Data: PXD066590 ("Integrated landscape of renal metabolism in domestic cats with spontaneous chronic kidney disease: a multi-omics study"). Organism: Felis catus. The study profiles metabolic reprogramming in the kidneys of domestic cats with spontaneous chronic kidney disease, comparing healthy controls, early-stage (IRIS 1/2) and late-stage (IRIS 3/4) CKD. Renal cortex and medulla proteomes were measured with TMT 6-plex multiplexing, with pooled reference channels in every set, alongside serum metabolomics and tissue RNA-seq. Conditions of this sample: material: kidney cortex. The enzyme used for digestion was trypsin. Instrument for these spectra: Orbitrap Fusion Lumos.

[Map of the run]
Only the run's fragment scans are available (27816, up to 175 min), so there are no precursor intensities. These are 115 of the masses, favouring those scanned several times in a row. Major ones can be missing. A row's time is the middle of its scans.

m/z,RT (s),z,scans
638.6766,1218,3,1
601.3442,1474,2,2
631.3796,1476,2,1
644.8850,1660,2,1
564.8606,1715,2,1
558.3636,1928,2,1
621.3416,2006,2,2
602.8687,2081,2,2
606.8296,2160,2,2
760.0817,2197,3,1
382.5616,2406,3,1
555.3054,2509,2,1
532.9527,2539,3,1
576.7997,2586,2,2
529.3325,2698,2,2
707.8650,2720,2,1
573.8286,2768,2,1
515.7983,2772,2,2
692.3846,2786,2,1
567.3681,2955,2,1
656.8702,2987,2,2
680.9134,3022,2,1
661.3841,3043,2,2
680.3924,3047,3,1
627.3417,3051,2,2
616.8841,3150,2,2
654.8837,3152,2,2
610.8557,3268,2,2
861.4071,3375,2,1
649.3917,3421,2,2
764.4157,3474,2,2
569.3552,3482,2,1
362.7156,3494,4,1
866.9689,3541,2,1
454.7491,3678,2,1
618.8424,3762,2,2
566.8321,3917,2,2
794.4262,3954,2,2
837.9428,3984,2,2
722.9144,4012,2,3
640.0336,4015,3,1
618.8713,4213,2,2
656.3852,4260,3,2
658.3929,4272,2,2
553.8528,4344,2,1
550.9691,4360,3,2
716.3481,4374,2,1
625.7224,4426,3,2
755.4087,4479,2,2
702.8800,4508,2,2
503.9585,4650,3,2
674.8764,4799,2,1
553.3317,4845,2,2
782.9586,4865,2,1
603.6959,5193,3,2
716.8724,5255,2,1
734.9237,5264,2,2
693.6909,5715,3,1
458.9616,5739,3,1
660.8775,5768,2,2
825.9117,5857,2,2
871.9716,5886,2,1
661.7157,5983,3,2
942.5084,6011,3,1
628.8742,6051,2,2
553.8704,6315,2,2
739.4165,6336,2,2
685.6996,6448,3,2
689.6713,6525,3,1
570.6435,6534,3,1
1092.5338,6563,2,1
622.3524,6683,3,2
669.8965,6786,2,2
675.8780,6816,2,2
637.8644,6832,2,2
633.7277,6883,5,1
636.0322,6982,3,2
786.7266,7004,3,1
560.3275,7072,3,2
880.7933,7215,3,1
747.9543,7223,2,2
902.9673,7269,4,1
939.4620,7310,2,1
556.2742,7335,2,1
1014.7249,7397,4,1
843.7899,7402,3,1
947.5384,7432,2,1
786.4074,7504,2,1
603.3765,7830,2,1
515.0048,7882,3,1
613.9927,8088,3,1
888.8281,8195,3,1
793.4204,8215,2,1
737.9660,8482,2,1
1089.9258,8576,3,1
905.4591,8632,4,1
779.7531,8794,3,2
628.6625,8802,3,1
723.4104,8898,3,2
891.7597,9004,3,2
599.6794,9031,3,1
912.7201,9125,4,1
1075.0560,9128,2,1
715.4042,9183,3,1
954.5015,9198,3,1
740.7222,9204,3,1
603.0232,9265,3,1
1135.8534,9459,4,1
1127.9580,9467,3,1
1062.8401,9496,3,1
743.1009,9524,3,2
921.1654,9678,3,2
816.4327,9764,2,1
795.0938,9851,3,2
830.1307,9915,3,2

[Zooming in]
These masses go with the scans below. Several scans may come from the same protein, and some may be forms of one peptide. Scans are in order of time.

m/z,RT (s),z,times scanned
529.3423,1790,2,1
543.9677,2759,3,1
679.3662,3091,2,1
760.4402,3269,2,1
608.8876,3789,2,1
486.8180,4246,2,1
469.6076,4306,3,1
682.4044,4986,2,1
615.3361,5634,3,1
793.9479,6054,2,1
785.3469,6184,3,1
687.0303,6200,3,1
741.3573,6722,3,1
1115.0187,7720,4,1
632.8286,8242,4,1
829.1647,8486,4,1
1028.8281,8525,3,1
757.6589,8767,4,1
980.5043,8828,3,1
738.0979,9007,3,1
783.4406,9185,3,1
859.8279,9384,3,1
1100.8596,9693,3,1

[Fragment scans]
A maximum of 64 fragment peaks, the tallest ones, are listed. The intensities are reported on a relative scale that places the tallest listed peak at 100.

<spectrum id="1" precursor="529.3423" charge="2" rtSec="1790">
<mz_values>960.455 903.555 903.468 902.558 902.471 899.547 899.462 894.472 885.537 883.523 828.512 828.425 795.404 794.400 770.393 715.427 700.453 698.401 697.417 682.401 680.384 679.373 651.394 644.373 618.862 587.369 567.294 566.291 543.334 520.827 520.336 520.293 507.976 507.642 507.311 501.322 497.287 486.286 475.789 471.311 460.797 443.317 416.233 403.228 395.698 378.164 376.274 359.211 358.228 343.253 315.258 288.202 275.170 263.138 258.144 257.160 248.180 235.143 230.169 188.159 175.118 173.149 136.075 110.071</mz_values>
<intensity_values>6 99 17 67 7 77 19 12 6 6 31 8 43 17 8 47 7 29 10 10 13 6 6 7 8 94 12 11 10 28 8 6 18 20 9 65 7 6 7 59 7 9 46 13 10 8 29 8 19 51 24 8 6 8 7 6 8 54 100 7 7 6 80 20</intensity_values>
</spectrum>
Marked peaks: no ion series assigned
Peptide matches: no confident match

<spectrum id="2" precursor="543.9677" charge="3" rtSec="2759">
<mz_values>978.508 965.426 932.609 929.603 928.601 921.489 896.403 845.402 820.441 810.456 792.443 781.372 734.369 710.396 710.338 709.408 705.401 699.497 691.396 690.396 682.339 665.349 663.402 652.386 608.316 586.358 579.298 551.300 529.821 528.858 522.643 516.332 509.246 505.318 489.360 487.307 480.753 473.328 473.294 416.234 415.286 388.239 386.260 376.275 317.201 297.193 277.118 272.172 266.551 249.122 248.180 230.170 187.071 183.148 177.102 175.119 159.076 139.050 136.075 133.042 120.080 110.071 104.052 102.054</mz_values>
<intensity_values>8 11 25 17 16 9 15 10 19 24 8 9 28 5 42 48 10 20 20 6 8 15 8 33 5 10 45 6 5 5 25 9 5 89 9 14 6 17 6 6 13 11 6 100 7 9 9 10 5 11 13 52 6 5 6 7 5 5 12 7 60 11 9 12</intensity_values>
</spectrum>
Marked peaks: y1 +K(tmt) 376.275 | y2 +E 505.318 | y3 +F 652.386 | y4 +G 709.408 | y5 +T 810.456 | b2 +K(tmt)G 415.286 | b4 +EF 691.396 | b5 +E 820.441 | b6 +T 921.489 | b7 +G 978.508 | y2-18 487.307 | y5-18 792.443 | b7-18^2 480.753 | a3 516.332 | a4 663.402 | int TG 159.076 | int GE 187.071 | int EF-28 249.122 | int EF 277.118 | imm E 102.054 | imm F 120.080 | whole tag 230.170
Peptide matches: {"K(tmt)GEFETGFEK(tmt)": 0.90, "(tmt)-KGEFETGFEK(tmt)": 0.10}
Localization is not certain.
Protein: Tr-type G domain-containing protein (GSPT1, A0ABI7W9G8)

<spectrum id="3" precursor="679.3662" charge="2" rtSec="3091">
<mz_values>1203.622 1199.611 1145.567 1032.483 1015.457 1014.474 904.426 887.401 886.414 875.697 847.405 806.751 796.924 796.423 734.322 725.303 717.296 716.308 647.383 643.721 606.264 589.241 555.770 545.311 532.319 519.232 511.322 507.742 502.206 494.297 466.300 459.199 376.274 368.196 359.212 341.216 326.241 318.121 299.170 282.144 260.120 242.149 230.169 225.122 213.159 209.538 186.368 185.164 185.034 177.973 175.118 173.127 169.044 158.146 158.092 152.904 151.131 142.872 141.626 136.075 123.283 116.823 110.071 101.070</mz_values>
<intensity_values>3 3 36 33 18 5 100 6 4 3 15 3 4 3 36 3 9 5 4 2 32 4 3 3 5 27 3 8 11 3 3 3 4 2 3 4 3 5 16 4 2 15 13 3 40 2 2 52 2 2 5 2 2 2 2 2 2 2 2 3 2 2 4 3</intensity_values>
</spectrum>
Marked peaks: y1 +R 175.118 | y4 +PSC(cam) 519.232 | y5 +S 606.264 | y6 +Q 734.322 | y7 +L 847.405 | y8 +G 904.426 | y9 +Q 1032.483 | y10 +L 1145.567 | b2 +LV 213.159 | b3 +L 326.241 | b5 +QG 511.322 | y1-17 158.092 | y2-17 318.121 | y4-17 502.206 | y5-17 589.241 | y6-18 716.308 | y6-17 717.296 | y8-18 886.414 | y8-17 887.401 | y9-18 1014.474 | y9-17 1015.457 | y9-18^2 507.742 | b5-17 494.297 | a2 185.164 | int LQ 242.149 | int LQG 299.170 | int VLQ 341.216 | imm Q 101.070
Peptide matches: {"LVLQGLQSPSC(cam)R": 0.99}
Protein: Ribonuclease inhibitor (RNH1, A0ABI7W5Q9)

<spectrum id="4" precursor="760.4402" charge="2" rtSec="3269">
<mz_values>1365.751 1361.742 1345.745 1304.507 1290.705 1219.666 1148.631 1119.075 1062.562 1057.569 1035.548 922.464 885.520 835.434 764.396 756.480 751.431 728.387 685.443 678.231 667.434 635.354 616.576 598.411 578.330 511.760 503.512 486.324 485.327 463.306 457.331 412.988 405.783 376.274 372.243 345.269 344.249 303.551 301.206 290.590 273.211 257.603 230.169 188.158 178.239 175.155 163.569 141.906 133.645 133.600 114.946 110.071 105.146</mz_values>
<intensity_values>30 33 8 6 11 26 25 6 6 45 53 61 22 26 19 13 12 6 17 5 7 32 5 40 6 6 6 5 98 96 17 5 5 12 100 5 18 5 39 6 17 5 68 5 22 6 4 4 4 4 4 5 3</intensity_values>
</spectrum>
Marked peaks: y1 +K(tmt) 376.274 | y2 +S 463.306 | y3 +D 578.330 | y4 +G 635.354 | y5 +E 764.396 | y6 +A 835.434 | y7 +S 922.464 | y8 +I 1035.548 | y9 +I 1148.631 | y10 +A 1219.666 | b1 +(tmt)-A 301.206 | b2 +A 372.243 | b3 +I 485.327 | b4 +I 598.411 | b5 +S 685.443 | b6 +A 756.480 | b7 +E 885.520 | b9 +GD 1057.569 | b5-18 667.434 | a1 273.211 | a2 344.249 | a3 457.331 | prec-18^2 751.431 | whole tag 230.169
Peptide matches: {"(tmt)-AAIISAEGDSK(tmt)": 0.99}
Protein: Prohibitin (PHB, A8WA76)

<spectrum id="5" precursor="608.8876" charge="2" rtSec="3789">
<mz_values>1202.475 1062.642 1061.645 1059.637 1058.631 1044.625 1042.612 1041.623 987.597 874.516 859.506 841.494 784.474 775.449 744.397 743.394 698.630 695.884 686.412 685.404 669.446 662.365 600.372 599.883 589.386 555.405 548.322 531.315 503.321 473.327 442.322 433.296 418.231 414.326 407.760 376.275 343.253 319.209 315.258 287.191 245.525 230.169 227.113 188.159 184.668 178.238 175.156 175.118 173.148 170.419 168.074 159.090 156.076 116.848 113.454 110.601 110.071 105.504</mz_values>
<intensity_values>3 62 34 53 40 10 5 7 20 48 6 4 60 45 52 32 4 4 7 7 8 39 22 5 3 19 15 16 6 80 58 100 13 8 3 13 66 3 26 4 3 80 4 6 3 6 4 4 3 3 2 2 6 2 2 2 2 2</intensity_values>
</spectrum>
Marked peaks: y1 +K(tmt) 376.275 | y2 +G 433.296 | y3 +D 548.322 | y4 +N 662.365 | y5 +I 775.449 | y6 +V 874.516 | b1 +(tmt)-L 343.253 | b2 +V 442.322 | b3 +I 555.405 | b4 +N 669.446 | b5 +D 784.474 | b6 +G 841.494 | a1 315.258 | a2 414.326 | prec-18^2 599.883 | prec-17^2 600.372 | whole tag 230.169
Peptide matches: {"(tmt)-LVINDGK(tmt)": 0.98}
Protein: HIT domain-containing protein (SPAG8, A0ABI7X428)

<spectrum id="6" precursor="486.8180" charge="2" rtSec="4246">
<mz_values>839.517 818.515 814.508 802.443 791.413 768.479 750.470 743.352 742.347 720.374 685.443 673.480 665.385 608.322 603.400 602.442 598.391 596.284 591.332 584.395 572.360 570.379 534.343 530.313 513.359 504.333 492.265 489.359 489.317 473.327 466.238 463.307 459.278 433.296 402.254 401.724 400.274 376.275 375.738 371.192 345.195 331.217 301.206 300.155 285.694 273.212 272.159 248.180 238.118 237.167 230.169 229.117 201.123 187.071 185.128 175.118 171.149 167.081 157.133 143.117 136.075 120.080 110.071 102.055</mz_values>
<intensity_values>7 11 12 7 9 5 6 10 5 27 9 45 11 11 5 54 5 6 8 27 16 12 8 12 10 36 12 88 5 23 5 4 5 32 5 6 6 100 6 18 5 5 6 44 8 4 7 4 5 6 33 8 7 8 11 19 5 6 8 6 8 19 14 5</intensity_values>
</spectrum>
Marked peaks: y1 +K(tmt) 376.275 | y2 +L 489.359 | y3 +L 602.442 | y4 +A 673.480 | b2 +AD 187.071 | b3 +I 300.155 | b4 +A 371.192 | a3 272.159 | whole tag 230.169
Peptide matches: {"ADIALLK(tmt)": 0.95}
Protein: Plasminogen (PLG, A0ABI7ZLQ3)

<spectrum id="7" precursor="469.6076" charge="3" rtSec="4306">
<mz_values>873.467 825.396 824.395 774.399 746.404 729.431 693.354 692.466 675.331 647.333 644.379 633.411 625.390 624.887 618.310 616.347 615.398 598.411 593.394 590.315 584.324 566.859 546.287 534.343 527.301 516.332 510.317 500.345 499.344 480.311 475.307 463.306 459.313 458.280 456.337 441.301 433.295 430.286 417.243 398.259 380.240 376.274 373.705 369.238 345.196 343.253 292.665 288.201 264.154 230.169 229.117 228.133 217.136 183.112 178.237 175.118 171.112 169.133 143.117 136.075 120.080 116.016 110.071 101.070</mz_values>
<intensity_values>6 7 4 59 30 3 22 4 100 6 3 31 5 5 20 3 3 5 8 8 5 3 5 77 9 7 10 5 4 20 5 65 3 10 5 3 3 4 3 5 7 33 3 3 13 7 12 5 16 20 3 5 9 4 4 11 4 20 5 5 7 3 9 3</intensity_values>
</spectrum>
Marked peaks: y1 +K(tmt) 376.274 | y2 +S 463.306 | y3 +A 534.343 | y4 +V 633.411 | b1 +(tmt)-D 345.196 | b2 +L 458.280 | b3 +C(cam) 618.310 | b4 +G 675.331 | b5 +V 774.399 | b6 +V 873.467 | y3-18 516.332 | y4-18 615.398 | a2 430.286 | a3 590.315 | a4 647.333 | a5 746.404 | int VA-28 143.117 | int VA 171.112 | whole tag 230.169
Peptide matches: {"(tmt)-DLC(cam)GVVASK(tmt)": 0.99}
Protein: Ribonuclease inhibitor (RNH1, A0ABI7W5Q9)

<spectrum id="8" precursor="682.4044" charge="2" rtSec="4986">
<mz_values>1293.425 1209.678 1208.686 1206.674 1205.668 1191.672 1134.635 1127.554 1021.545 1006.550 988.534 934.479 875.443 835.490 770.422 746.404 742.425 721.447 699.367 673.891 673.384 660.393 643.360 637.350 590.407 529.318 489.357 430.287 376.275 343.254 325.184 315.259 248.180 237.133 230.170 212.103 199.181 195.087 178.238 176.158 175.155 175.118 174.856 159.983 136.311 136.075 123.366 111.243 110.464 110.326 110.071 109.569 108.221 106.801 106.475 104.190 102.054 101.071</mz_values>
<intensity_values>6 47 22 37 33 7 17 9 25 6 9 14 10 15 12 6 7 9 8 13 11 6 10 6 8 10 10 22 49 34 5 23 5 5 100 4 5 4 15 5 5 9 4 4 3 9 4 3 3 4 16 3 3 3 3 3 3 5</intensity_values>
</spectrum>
Marked peaks: y1 +K(tmt) 376.275 | y2 +L 489.357 | y3 +T 590.407 | y4 +M 721.447 | y5 +N 835.490 | y7 +GE 1021.545 | b1 +(tmt)-L 343.254 | b3 +GE 529.318 | b4 +N 643.360 | b6 +MT 875.443 | b7 +L 988.534 | a1 315.259 | prec-17^2 673.891 | imm E 102.054 | whole tag 230.170
Peptide matches: {"(tmt)-LGENMTLK(tmt)": 0.99}
Protein: Elongation factor Ts, mitochondrial (TSFM, A0ABI7X906)

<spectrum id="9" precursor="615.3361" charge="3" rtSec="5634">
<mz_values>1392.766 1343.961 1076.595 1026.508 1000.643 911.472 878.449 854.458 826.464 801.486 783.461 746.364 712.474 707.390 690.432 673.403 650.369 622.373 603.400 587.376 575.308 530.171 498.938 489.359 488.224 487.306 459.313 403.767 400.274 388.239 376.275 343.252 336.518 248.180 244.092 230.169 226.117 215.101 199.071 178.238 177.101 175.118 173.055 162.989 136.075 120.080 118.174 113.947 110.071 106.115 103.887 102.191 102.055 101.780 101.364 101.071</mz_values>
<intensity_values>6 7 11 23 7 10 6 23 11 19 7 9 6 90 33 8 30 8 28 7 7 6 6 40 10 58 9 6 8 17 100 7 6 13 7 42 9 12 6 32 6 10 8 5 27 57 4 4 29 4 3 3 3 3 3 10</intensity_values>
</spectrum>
Marked peaks: y1 +K(tmt) 376.275 | y2 +L 489.359 | y3 +N 603.400 | y4 +S 690.432 | b2 +(tmt)-SA 388.239 | b3 +V 487.306 | b4 +Y 650.369 | b5 +G 707.390 | b6 +F 854.458 | b7 +G 911.472 | b8 +D 1026.508 | y4-17 673.403 | a3 459.313 | a4 622.373 | a6 826.464 | int GD 173.055 | int DQ 244.092 | imm Q 101.071 | imm F 120.080 | imm Y 136.075 | whole tag 230.169
Peptide matches: {"(tmt)-SAVYGFGDQSNLK(tmt)": 0.99}
Protein: Saccharopine dehydrogenase-like oxidoreductase (SCCPDH, A0ABI7WRZ7)

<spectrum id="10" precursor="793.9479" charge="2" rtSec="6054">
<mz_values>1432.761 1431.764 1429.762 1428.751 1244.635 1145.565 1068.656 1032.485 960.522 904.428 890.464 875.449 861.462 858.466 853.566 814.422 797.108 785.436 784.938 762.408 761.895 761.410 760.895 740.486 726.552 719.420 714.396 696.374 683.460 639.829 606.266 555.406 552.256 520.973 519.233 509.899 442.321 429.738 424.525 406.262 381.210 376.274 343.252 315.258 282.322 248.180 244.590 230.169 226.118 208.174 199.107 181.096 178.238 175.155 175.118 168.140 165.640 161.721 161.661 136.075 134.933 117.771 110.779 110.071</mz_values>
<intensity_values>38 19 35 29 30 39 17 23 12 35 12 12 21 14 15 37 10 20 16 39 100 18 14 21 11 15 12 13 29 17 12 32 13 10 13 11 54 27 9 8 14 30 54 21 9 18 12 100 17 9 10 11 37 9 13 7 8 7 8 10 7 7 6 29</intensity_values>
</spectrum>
Against scan 3, this peptide measures about 229.16 Da heavier. Recurring here: scan 3's y1, y4, y5, y8, y9 and y10. Shifted by that mass: scan 3's b2 to 442.321, b3 to 555.406, b5 to 740.486.
Marked peaks: y1 +R 175.118 | y4 +PSC(cam) 519.233 | y5 +S 606.266 | y8 +GLQ 904.428 | y9 +Q 1032.485 | y10 +L 1145.565 | y11 +V 1244.635 | b1 +(tmt)-L 343.252 | b2 +V 442.321 | b3 +L 555.406 | b4 +Q 683.460 | b5 +G 740.486 | b6 +L 853.566 | b8 +QS 1068.656 | a1 315.258 | prec-18^2 784.938 | prec-17^2 785.436 | whole tag 230.169
Peptide matches: {"(tmt)-LVLQGLQSPSC(cam)R": 0.99}
Protein: Ribonuclease inhibitor (RNH1, A0ABI7W5Q9)

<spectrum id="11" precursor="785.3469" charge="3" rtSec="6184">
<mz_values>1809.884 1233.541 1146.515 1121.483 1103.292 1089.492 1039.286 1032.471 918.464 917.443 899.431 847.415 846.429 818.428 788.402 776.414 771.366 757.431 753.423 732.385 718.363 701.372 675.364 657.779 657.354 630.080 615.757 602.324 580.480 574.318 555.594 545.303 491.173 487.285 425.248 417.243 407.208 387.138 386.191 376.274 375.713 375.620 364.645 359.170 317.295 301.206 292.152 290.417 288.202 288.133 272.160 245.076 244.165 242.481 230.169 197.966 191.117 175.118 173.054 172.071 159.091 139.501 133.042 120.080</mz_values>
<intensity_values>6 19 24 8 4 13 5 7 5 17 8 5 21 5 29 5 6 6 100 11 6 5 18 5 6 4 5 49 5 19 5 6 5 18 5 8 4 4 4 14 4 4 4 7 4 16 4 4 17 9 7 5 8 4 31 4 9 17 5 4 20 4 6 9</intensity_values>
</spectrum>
Marked peaks: y1 +R 175.118 | y2 +I 288.202 | y3 +E 417.243 | y4 +Q 545.303 | y5 +G 602.324 | y6 +W 788.402 | y7 +E 917.443 | y8 +D 1032.471 | y9 +G 1089.492 | y10 +G 1146.515 | y11 +S 1233.541 | b1 +(tmt)-A 301.206 | b2 +W 487.285 | b3 +S 574.318 | b4 +T 675.364 | b5 +G 732.385 | b6 +N 846.429 | b8 +C(cam)D 1121.483 | y6-17^2 386.191 | y7-18 899.431 | b4-18 657.354 | a6 818.428 | int GN 172.071 | int GD 173.054 | int DE 245.076 | imm C(cam) 133.042 | imm W 159.091 | whole tag 230.169
Peptide matches: {"(tmt)-AWSTGNC(cam)DSGGDEWGQEIR": 0.99}
Protein: Serine/threonine-protein phosphatase CPPED1 (CPPED1, A0ABI7WIN5)

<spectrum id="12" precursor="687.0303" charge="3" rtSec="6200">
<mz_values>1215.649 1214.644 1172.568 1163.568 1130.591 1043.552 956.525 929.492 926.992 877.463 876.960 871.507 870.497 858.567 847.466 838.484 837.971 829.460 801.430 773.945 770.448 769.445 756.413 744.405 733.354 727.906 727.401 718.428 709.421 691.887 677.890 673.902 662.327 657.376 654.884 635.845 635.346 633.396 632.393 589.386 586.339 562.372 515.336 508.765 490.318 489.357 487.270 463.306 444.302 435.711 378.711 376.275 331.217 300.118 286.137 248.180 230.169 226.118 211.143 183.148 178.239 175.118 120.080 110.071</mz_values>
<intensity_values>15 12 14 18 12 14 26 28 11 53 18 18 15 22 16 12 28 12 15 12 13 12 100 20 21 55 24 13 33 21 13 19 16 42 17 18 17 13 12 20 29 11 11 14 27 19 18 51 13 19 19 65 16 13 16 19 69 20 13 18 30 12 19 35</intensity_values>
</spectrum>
Marked peaks: y1 +R 175.118 | y7 756.413 | y7^2 378.711 | y9 +SL 956.525 | y10 +S 1043.552 | y11 +S 1130.591 | b2 +(tmt)-EQ 487.270 | b3 +V 586.339 | b4 +A 657.376 | b5 +S 744.405 | b6 +G 801.430 | b7 +Q 929.492 | b10-18 1172.568 | a1 331.217 | whole tag 230.169
Peptide matches: {"(tmt)-EQVASGQSSSLPWAVAGR": 0.99}
Protein: Saccharopine dehydrogenase-like oxidoreductase (SCCPDH, A0ABI7WRZ7)

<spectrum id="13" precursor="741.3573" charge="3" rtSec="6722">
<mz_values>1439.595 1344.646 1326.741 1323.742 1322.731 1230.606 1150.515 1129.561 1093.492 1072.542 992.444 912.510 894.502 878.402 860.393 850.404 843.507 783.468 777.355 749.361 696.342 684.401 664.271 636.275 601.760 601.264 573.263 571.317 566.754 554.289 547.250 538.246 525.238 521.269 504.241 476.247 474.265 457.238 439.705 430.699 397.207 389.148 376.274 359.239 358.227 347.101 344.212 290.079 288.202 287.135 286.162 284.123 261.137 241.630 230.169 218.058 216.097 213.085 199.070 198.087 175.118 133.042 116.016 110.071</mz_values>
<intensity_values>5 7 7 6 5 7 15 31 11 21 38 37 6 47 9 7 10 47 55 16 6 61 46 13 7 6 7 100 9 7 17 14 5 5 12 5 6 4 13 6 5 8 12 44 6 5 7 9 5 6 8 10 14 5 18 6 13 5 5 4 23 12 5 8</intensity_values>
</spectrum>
Marked peaks: y1 +R 175.118 | y2 +L 288.202 | y3 +A 359.239 | y4 +D 474.265 | y5 +P 571.317 | y5^2 286.162 | y6 +L 684.401 | y7 +V 783.468 | y8 +E 912.510 | y9 +C(cam) 1072.542 | y10 +G 1129.561 | y11 +T 1230.606 | y12 +N 1344.646 | b1 +(tmt)-N 344.212 | b2 +C(cam) 504.241 | b3 +C(cam) 664.271 | b4 +L 777.355 | b5 +T 878.402 | b6 +N 992.444 | b7 +T 1093.492 | b8 +G 1150.515 | b10 +C(cam)E 1439.595 | y4-17 457.238 | y5-17 554.289 | y8-18 894.502 | b5-18 860.393 | a2 476.247 | a3 636.275 | a4 749.361 | a5 850.404 | int TN-18 198.087 | int PD 213.085 | int TN 216.097 | int GC(cam) 218.058 | int PDA 284.123 | int C(cam)E 290.079 | int GC(cam)E 347.101 | int C(cam)EV 389.148 | int LPDA 397.207 | imm C(cam) 133.042 | whole tag 230.169
Peptide matches: {"(tmt)-NC(cam)C(cam)LTNTGC(cam)EVLPDALR": 0.99}
Protein: Ribonuclease inhibitor (RNH1, A0ABI7W5Q9)

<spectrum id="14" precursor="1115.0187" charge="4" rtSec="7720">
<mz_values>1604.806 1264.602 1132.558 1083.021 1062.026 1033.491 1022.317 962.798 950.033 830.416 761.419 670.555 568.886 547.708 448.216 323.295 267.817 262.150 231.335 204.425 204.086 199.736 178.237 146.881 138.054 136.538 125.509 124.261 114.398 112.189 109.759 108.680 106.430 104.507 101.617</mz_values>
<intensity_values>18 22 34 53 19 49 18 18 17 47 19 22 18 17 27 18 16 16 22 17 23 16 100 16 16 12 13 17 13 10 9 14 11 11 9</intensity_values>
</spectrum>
Marked peaks: y2 +SR 262.150 | y4 +GE 448.216 | y7 +SLI 761.419 | y12 1264.602 | b10^2 830.416 | b13^2 +YNE 1033.491 | b14^2 +V 1083.021 | b15^2 +V 1132.558
Peptide matches: {"(tmt)-YTNSGK(tmt)EEYEYNEVVTYSC(cam)DQSSGPDAYSLIGESR at M+1": 0.60}
Protein: Membrane cofactor protein (LOC102899273, A0ABI7W837), if the peptide is right

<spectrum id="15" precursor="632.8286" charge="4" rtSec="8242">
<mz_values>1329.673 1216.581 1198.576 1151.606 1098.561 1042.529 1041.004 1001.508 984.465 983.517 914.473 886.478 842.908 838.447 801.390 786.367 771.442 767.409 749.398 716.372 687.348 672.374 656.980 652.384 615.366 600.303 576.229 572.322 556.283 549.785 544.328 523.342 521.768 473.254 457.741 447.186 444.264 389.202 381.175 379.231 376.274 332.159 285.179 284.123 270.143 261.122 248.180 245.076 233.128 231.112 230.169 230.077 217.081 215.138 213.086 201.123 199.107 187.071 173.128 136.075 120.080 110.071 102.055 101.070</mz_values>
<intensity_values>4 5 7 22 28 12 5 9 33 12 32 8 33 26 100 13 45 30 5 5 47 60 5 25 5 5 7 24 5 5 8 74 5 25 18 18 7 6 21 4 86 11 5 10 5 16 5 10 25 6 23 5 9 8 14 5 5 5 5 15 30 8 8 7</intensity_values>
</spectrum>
Marked peaks: y1 +K(tmt) 376.274 | y2 +F 523.342 | y3 +E 652.384 | y4 +D 767.409 | y5 +A 838.447 | y6 +Y 1001.508 | y7 +P 1098.561 | y7^2 549.785 | y8^2 +T 600.303 | b2 +(tmt)-EN 473.254 | b3 +V 572.322 | b4 +D 687.348 | b5 +N 801.390 | b6 +L 914.473 | b7 +Q 1042.529 | b10 +SSL 1329.673 | y4-18 749.398 | b9-18 1198.576 | a3 544.328 | a6 886.478 | int SL-28 173.128 | int AD 187.071 | int TP 199.107 | int SL 201.123 | int LT 215.138 | int DE-28 217.081 | int DN 230.077 | int PY-28 233.128 | int DE 245.076 | int PY 261.122 | int PYA 332.159 | int SSLT 389.202 | int PYAD 447.186 | int PYADE 576.229 | imm Q 101.070 | imm E 102.055 | imm F 120.080 | imm Y 136.075 | whole tag 230.169
Peptide matches: {"(tmt)-ENVDNLQSSLTPYADEFK(tmt)": 0.99}
Protein: Apolipoprotein A-IV (APOA4, M3W955)

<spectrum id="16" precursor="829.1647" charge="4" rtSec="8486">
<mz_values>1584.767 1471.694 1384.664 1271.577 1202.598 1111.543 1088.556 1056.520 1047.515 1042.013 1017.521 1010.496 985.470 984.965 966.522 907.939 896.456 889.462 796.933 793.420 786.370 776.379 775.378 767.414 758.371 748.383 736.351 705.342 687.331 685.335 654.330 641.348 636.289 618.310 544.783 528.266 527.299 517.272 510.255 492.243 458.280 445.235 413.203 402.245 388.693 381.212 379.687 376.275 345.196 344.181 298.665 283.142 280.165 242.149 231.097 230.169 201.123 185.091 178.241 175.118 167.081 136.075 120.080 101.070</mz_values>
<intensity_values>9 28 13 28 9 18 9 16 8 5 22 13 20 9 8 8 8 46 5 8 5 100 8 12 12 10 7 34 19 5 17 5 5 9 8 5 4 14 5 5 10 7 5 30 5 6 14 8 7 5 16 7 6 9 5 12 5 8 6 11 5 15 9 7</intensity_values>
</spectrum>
Marked peaks: y1 +R 175.118 | y4 +AGV 402.245 | y5 +D 517.272 | y6 +H 654.330 | y7 +L 767.414 | y8 +E 896.456 | y9 +N 1010.496 | y10 +T 1111.543 | y11 +C(cam) 1271.577 | y11^2 636.289 | y12 +L 1384.664 | y13 +S 1471.694 | y13^2 736.351 | y14 +L 1584.767 | y16^2 +TE 907.939 | y19^2 +PSL 1056.520 | b1 +(tmt)-D 345.196 | b2 +I 458.280 | b3 +C(cam) 618.310 | b4 +S 705.342 | b5 +A 776.379 | b6 +L 889.462 | b7 +Q 1017.521 | b8 +A 1088.556 | b9 +N 1202.598 | y19-18^2 1047.515 | b4-18 687.331 | b5-18 758.371 | a5 748.383 | int PS-18 167.081 | int PS 185.091 | int SL 201.123 | int TE 231.097 | int LQ 242.149 | int LTE 344.181 | int PSLTE 528.266 | int PSLTEL 641.348 | imm Q 101.070 | whole tag 230.169
Peptide matches: {"(tmt)-DIC(cam)SALQANPSLTELSLC(cam)TNELHDAGVR": 0.99}
Protein: Ribonuclease inhibitor (RNH1, A0ABI7W5Q9)

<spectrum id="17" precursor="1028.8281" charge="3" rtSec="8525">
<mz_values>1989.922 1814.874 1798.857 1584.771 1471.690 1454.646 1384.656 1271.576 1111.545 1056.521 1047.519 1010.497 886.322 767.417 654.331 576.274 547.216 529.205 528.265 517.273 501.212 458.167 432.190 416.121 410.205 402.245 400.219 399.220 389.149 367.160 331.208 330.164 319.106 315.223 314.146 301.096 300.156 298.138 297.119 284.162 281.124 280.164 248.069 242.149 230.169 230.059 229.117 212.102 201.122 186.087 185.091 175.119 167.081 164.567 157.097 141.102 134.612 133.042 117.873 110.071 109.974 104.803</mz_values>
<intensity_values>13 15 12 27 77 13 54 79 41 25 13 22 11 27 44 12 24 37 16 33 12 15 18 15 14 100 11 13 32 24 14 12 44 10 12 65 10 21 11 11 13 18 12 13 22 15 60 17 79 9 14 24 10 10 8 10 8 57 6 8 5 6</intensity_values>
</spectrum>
Compared with scan 16, the neutral mass is about 229.17 Da lighter. Recurring here: that scan's y7, y9, y10, y11, y12, y13, y14 and y19^2. Shifted by that mass: that scan's b2 to 229.117, b3 to 389.149, b5 to 547.216.
Marked peaks: y1 +R 175.119 | y3 +GV 331.208 | y4 +A 402.245 | y5 +D 517.273 | y6 +H 654.331 | y7 +L 767.417 | y9 +NE 1010.497 | y10 +T 1111.545 | y11 +C(cam) 1271.576 | y12 +L 1384.656 | y13 +S 1471.690 | y14 +L 1584.771 | y16 +TE 1814.874 | y19^2 +PSL 1056.521 | b2 +DI 229.117 | b3 +C(cam) 389.149 | b5 +SA 547.216 | y19-18^2 1047.519 | b4-18 458.167 | b5-18 529.205 | a2 201.122 | int GV 157.097 | int PS-18 167.081 | int PS 185.091 | int AN 186.087 | int NP 212.102 | int C(cam)S-18 230.059 | int LQ 242.149 | int C(cam)S 248.069 | int C(cam)SA-18 301.096 | int QAN 314.146 | int C(cam)SA 319.106 | int ELS 330.164 | int PSLT 399.220 | int SALQ 400.219 | int IC(cam)SA 432.190 | int PSLTE 528.265 | imm H 110.071 | imm C(cam) 133.042
Peptide matches: {"DIC(cam)SALQANPSLTELSLC(cam)TNELHDAGVR": 0.99}
Protein: Ribonuclease inhibitor (RNH1, A0ABI7W5Q9)

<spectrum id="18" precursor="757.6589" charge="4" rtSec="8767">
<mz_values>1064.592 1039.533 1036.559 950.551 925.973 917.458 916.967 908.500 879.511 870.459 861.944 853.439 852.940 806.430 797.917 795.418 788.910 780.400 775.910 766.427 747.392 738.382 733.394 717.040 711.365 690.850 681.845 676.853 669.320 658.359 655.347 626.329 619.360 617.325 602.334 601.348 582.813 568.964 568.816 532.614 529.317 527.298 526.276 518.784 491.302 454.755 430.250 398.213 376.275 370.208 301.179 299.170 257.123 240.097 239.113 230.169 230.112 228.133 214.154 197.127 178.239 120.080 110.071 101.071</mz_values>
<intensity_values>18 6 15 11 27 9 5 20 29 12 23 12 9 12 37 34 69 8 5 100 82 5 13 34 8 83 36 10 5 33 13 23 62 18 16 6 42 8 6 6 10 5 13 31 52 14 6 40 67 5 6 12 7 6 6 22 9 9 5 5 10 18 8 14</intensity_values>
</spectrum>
Marked peaks: y1 +K(tmt) 376.275 | y2 +D 491.302 | y3 +Q 619.360 | y4 +F 766.427 | y5 +L 879.511 | y6 +A 950.551 | y7 +N 1064.592 | b2 +(tmt)-EA 430.250 | b3 +V 529.317 | b4 +E 658.359 | b5 +H 795.418 | b5^2 398.213 | b6 +L 908.500 | b6^2 454.755 | b7 +Q 1036.559 | b7^2 518.784 | b8^2 +Q 582.813 | b9^2 +S 626.329 | b10^2 +E 690.850 | b11^2 +L 747.392 | b12^2 +T 797.917 | b13^2 +Q 861.944 | b14^2 +Q 925.973 | b16^2 +LN 1039.533 | y3-18 601.348 | y3-17 602.334 | y3-18^2 301.179 | b9-18^2 617.325 | b10-18^2 681.845 | b11-18^2 738.382 | b12-18^2 788.910 | b13-18^2 852.940 | b13-17^2 853.439 | b14-18^2 916.967 | b14-17^2 917.458 | int LN 228.133 | int TQ 230.112 | int QQ 257.123 | int LNA 299.170 | int LQQ 370.208 | imm Q 101.071 | imm H 110.071 | imm F 120.080 | whole tag 230.169
Peptide matches: {"(tmt)-EAVEHLQQSELTQQLNALFQDK(tmt)": 0.99}
Protein: Apolipoprotein A-IV (APOA4, M3W955)

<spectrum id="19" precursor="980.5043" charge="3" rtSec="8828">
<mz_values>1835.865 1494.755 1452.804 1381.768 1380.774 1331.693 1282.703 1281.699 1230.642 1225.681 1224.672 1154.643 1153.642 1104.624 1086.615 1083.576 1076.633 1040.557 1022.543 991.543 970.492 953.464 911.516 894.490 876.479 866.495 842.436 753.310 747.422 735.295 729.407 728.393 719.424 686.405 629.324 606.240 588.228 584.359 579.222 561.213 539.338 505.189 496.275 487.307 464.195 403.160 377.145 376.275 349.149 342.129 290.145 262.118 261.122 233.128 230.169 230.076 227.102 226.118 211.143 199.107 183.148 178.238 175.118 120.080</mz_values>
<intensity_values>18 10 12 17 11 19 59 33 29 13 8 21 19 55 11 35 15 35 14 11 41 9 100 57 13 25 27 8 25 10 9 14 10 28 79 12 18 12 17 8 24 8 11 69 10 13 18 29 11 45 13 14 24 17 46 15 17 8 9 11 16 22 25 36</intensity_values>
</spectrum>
Marked peaks: y1 +R 175.118 | y2 +D 290.145 | y5 +PLE 629.324 | y6 +V 728.393 | y7 +N 842.436 | y8 +Q 970.492 | y9 +I 1083.576 | y10 +F 1230.642 | y11 +T 1331.693 | y12 +Y 1494.755 | y15 +PED 1835.865 | b2 +EK(tmt) 487.307 | b3 +P 584.359 | b4 +Y 747.422 | b5 +F 894.490 | b6 +P 991.543 | b6^2 496.275 | b7 +I 1104.624 | y8-17 953.464 | b4-18 729.407 | b5-18 876.479 | b7-18 1086.615 | a4 719.424 | a5 866.495 | a7 1076.633 | int PI-28 183.148 | int PE-28 199.107 | int PI 211.143 | int PE 227.102 | int PY-28 233.128 | int PY 261.122 | int PED 342.129 | int PEDY 505.189 | int PEDYT 606.240 | int PEDYTF 753.310 | imm F 120.080 | whole tag 230.169
Peptide matches: {"EK(tmt)PYFPIPEDYTFIQNVPLEDR": 0.99}
Protein: Uncharacterized protein (HNRNPU, A0ABI7WM29)

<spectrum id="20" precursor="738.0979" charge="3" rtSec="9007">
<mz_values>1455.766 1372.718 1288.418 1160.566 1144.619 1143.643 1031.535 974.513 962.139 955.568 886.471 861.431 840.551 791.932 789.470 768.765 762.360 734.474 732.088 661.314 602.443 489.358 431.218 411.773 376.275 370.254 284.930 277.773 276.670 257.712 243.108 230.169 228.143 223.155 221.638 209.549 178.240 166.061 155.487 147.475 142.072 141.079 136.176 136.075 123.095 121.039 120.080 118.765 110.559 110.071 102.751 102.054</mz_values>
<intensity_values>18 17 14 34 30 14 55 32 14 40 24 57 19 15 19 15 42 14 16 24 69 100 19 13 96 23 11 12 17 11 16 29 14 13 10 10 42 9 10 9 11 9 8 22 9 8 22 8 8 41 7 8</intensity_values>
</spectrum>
Marked peaks: y1 +K(tmt) 376.275 | y2 +I 489.358 | y3 +L 602.443 | y4^2 +H 370.254 | y5 +T 840.551 | y6 +D 955.568 | b4 661.314 | b5 +T 762.360 | b6 +V 861.431 | b7 +L 974.513 | b8 +G 1031.535 | b9 +L 1144.619 | b11 +LD 1372.718 | y5-18^2 411.773 | b12-18 1455.766 | prec-18^3 732.088 | imm H 110.071 | whole tag 230.169
Peptide matches: {"(tmt)-GVC(cam)DTVLGLLDTHLIK(tmt)": 0.99}
Protein: 14-3-3 domain-containing protein (SFN, A0ABI8A695)

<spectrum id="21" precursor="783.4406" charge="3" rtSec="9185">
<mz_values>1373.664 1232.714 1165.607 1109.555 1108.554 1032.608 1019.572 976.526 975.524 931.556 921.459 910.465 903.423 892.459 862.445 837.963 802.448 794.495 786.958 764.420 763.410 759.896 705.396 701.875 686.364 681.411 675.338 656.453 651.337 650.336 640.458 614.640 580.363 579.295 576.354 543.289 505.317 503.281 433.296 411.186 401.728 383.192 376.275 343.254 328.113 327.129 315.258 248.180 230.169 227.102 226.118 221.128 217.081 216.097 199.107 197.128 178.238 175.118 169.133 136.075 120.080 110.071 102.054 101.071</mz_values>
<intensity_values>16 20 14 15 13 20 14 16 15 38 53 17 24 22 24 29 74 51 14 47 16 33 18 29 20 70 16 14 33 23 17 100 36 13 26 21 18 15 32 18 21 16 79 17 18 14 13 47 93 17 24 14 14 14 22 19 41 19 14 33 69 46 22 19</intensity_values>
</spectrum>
Marked peaks: y1 +K(tmt) 376.275 | y2 +G 433.296 | y3 +F 580.363 | y4 +T 681.411 | y5 +L 794.495 | y6 +H 931.556 | y7 +T 1032.608 | y9 +SL 1232.714 | y13^2 837.963 | b3-18 226.118 | b6-18 543.289 | imm H 110.071 | imm F 120.080 | whole tag 230.169
Peptide matches: {"AATFGLILDDVSLTHLTFGK(tmt)": 0.90}
Protein: Prohibitin (PHB, A8WA76)

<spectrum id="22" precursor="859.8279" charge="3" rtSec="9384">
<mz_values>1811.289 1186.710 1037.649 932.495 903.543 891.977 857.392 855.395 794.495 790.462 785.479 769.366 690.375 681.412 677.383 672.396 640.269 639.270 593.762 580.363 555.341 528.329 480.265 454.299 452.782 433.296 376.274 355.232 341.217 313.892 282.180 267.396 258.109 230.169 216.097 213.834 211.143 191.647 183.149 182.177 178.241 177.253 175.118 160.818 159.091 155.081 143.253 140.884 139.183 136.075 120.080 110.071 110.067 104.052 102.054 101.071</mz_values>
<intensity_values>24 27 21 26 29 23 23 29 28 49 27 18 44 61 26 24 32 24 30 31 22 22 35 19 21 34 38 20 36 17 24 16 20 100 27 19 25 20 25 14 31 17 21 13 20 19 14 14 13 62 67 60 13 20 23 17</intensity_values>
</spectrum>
Compared with scan 21, the neutral mass is about 229.16 Da heavier. The peaks in common include scan 21's y1, y2, y3, y4 and y5.
Marked peaks: y1 +K(tmt) 376.274 | y2 +G 433.296 | y3 +F 580.363 | y4 +T 681.412 | y5 +L 794.495 | b5 677.383 | b6 +L 790.462 | b7 +I 903.543 | imm H 110.071 | imm F 120.080 | whole tag 230.169
Peptide matches: {"(tmt)-AATFGLILDDVSLTHLTFGK(tmt)": 0.90}
Protein: Prohibitin (PHB, A8WA76)

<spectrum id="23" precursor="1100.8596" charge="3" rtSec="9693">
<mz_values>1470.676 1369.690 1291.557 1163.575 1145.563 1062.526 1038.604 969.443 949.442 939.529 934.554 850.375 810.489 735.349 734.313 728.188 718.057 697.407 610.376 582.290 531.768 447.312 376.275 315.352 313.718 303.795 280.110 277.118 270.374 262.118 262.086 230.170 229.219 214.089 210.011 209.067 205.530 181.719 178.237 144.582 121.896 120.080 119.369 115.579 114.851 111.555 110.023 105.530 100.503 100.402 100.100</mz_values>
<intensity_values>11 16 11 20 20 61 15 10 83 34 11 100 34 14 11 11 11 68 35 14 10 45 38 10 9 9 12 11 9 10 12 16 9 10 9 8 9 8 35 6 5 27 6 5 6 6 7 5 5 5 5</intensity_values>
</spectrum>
Marked peaks: y1 +K(tmt) 376.275 | y2 +A 447.312 | y3 +Y 610.376 | y4 +S 697.407 | y5 +L 810.489 | y6 +E 939.529 | y7 +V 1038.604 | y10 +SDE 1369.690 | b4 735.349 | b5 +D 850.375 | b6 +V 949.442 | b7 +I 1062.526 | b8 +T 1163.575 | b10 +C(cam)F 1470.676 | b8-18 1145.563 | int TC(cam) 262.086 | int NF 262.118 | int FE 277.118 | imm F 120.080 | whole tag 230.170
Peptide matches: {"(tmt)-FDENDVITC(cam)FANFESDEVELSYAK(tmt)": 0.99}
Protein: Uncharacterized protein (HNRNPU, A0ABI7WM29)

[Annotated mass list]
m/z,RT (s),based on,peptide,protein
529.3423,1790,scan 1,no label,-
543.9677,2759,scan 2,K(tmt)GEFETGFEK(tmt) (site uncertain),GSPT1
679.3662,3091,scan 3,LVLQGLQSPSC(cam)R,RNH1
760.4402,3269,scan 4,(tmt)-AAIISAEGDSK(tmt),PHB
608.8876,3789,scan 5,(tmt)-LVINDGK(tmt),SPAG8
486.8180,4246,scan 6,ADIALLK(tmt),PLG
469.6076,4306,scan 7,(tmt)-DLC(cam)GVVASK(tmt),RNH1
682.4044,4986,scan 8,(tmt)-LGENMTLK(tmt),TSFM
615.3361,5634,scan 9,(tmt)-SAVYGFGDQSNLK(tmt),SCCPDH
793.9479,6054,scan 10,(tmt)-LVLQGLQSPSC(cam)R,RNH1
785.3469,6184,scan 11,(tmt)-AWSTGNC(cam)DSGGDEWGQEIR,CPPED1
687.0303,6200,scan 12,(tmt)-EQVASGQSSSLPWAVAGR,SCCPDH
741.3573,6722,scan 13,(tmt)-NC(cam)C(cam)LTNTGC(cam)EVLPDALR,RNH1
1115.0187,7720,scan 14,(tmt)-YTNSGK(tmt)EEYEYNEVVTYSC(cam)DQSSGPDAYSLIGESR at M+1 (uncertain),"Membrane cofactor protein (A0ABI7W837), if the peptide is right"
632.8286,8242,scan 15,(tmt)-ENVDNLQSSLTPYADEFK(tmt),APOA4
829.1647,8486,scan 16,(tmt)-DIC(cam)SALQANPSLTELSLC(cam)TNELHDAGVR,RNH1
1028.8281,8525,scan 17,DIC(cam)SALQANPSLTELSLC(cam)TNELHDAGVR,RNH1
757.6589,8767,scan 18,(tmt)-EAVEHLQQSELTQQLNALFQDK(tmt),APOA4
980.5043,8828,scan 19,EK(tmt)PYFPIPEDYTFIQNVPLEDR,HNRNPU
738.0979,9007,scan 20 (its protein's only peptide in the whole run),(tmt)-GVC(cam)DTVLGLLDTHLIK(tmt),SFN (rests on one peptide)
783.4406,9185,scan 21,AATFGLILDDVSLTHLTFGK(tmt),PHB
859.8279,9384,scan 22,(tmt)-AATFGLILDDVSLTHLTFGK(tmt),PHB
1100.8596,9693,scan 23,(tmt)-FDENDVITC(cam)FANFESDEVELSYAK(tmt),HNRNPU

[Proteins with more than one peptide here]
- Scans 3, 7, 10, 13, 16 and 17: 4 peptides of Ribonuclease inhibitor (RNH1, A0ABI7W5Q9). These scans cover residues 85-124, 132-148 and 256-264 of its 499 residues.
- Scans 4, 21 and 22: 2 peptides of Prohibitin (PHB, A8WA76). These scans cover residues 158-177 and 209-219 of its 272 residues.
- Scans 9 and 12: 2 peptides of Saccharopine dehydrogenase-like oxidoreductase (SCCPDH, A0ABI7WRZ7). These scans cover residues 30-47 and 199-211 of its 443 residues.
- Scans 15 and 18: 2 peptides of Apolipoprotein A-IV (APOA4, M3W955). These scans cover residues 44-65 and 170-187 of its 382 residues.
- Scans 19 and 23: 2 peptides of Uncharacterized protein (HNRNPU, A0ABI7WM29). These scans cover residues 400-423 and 463-484 of its 825 residues.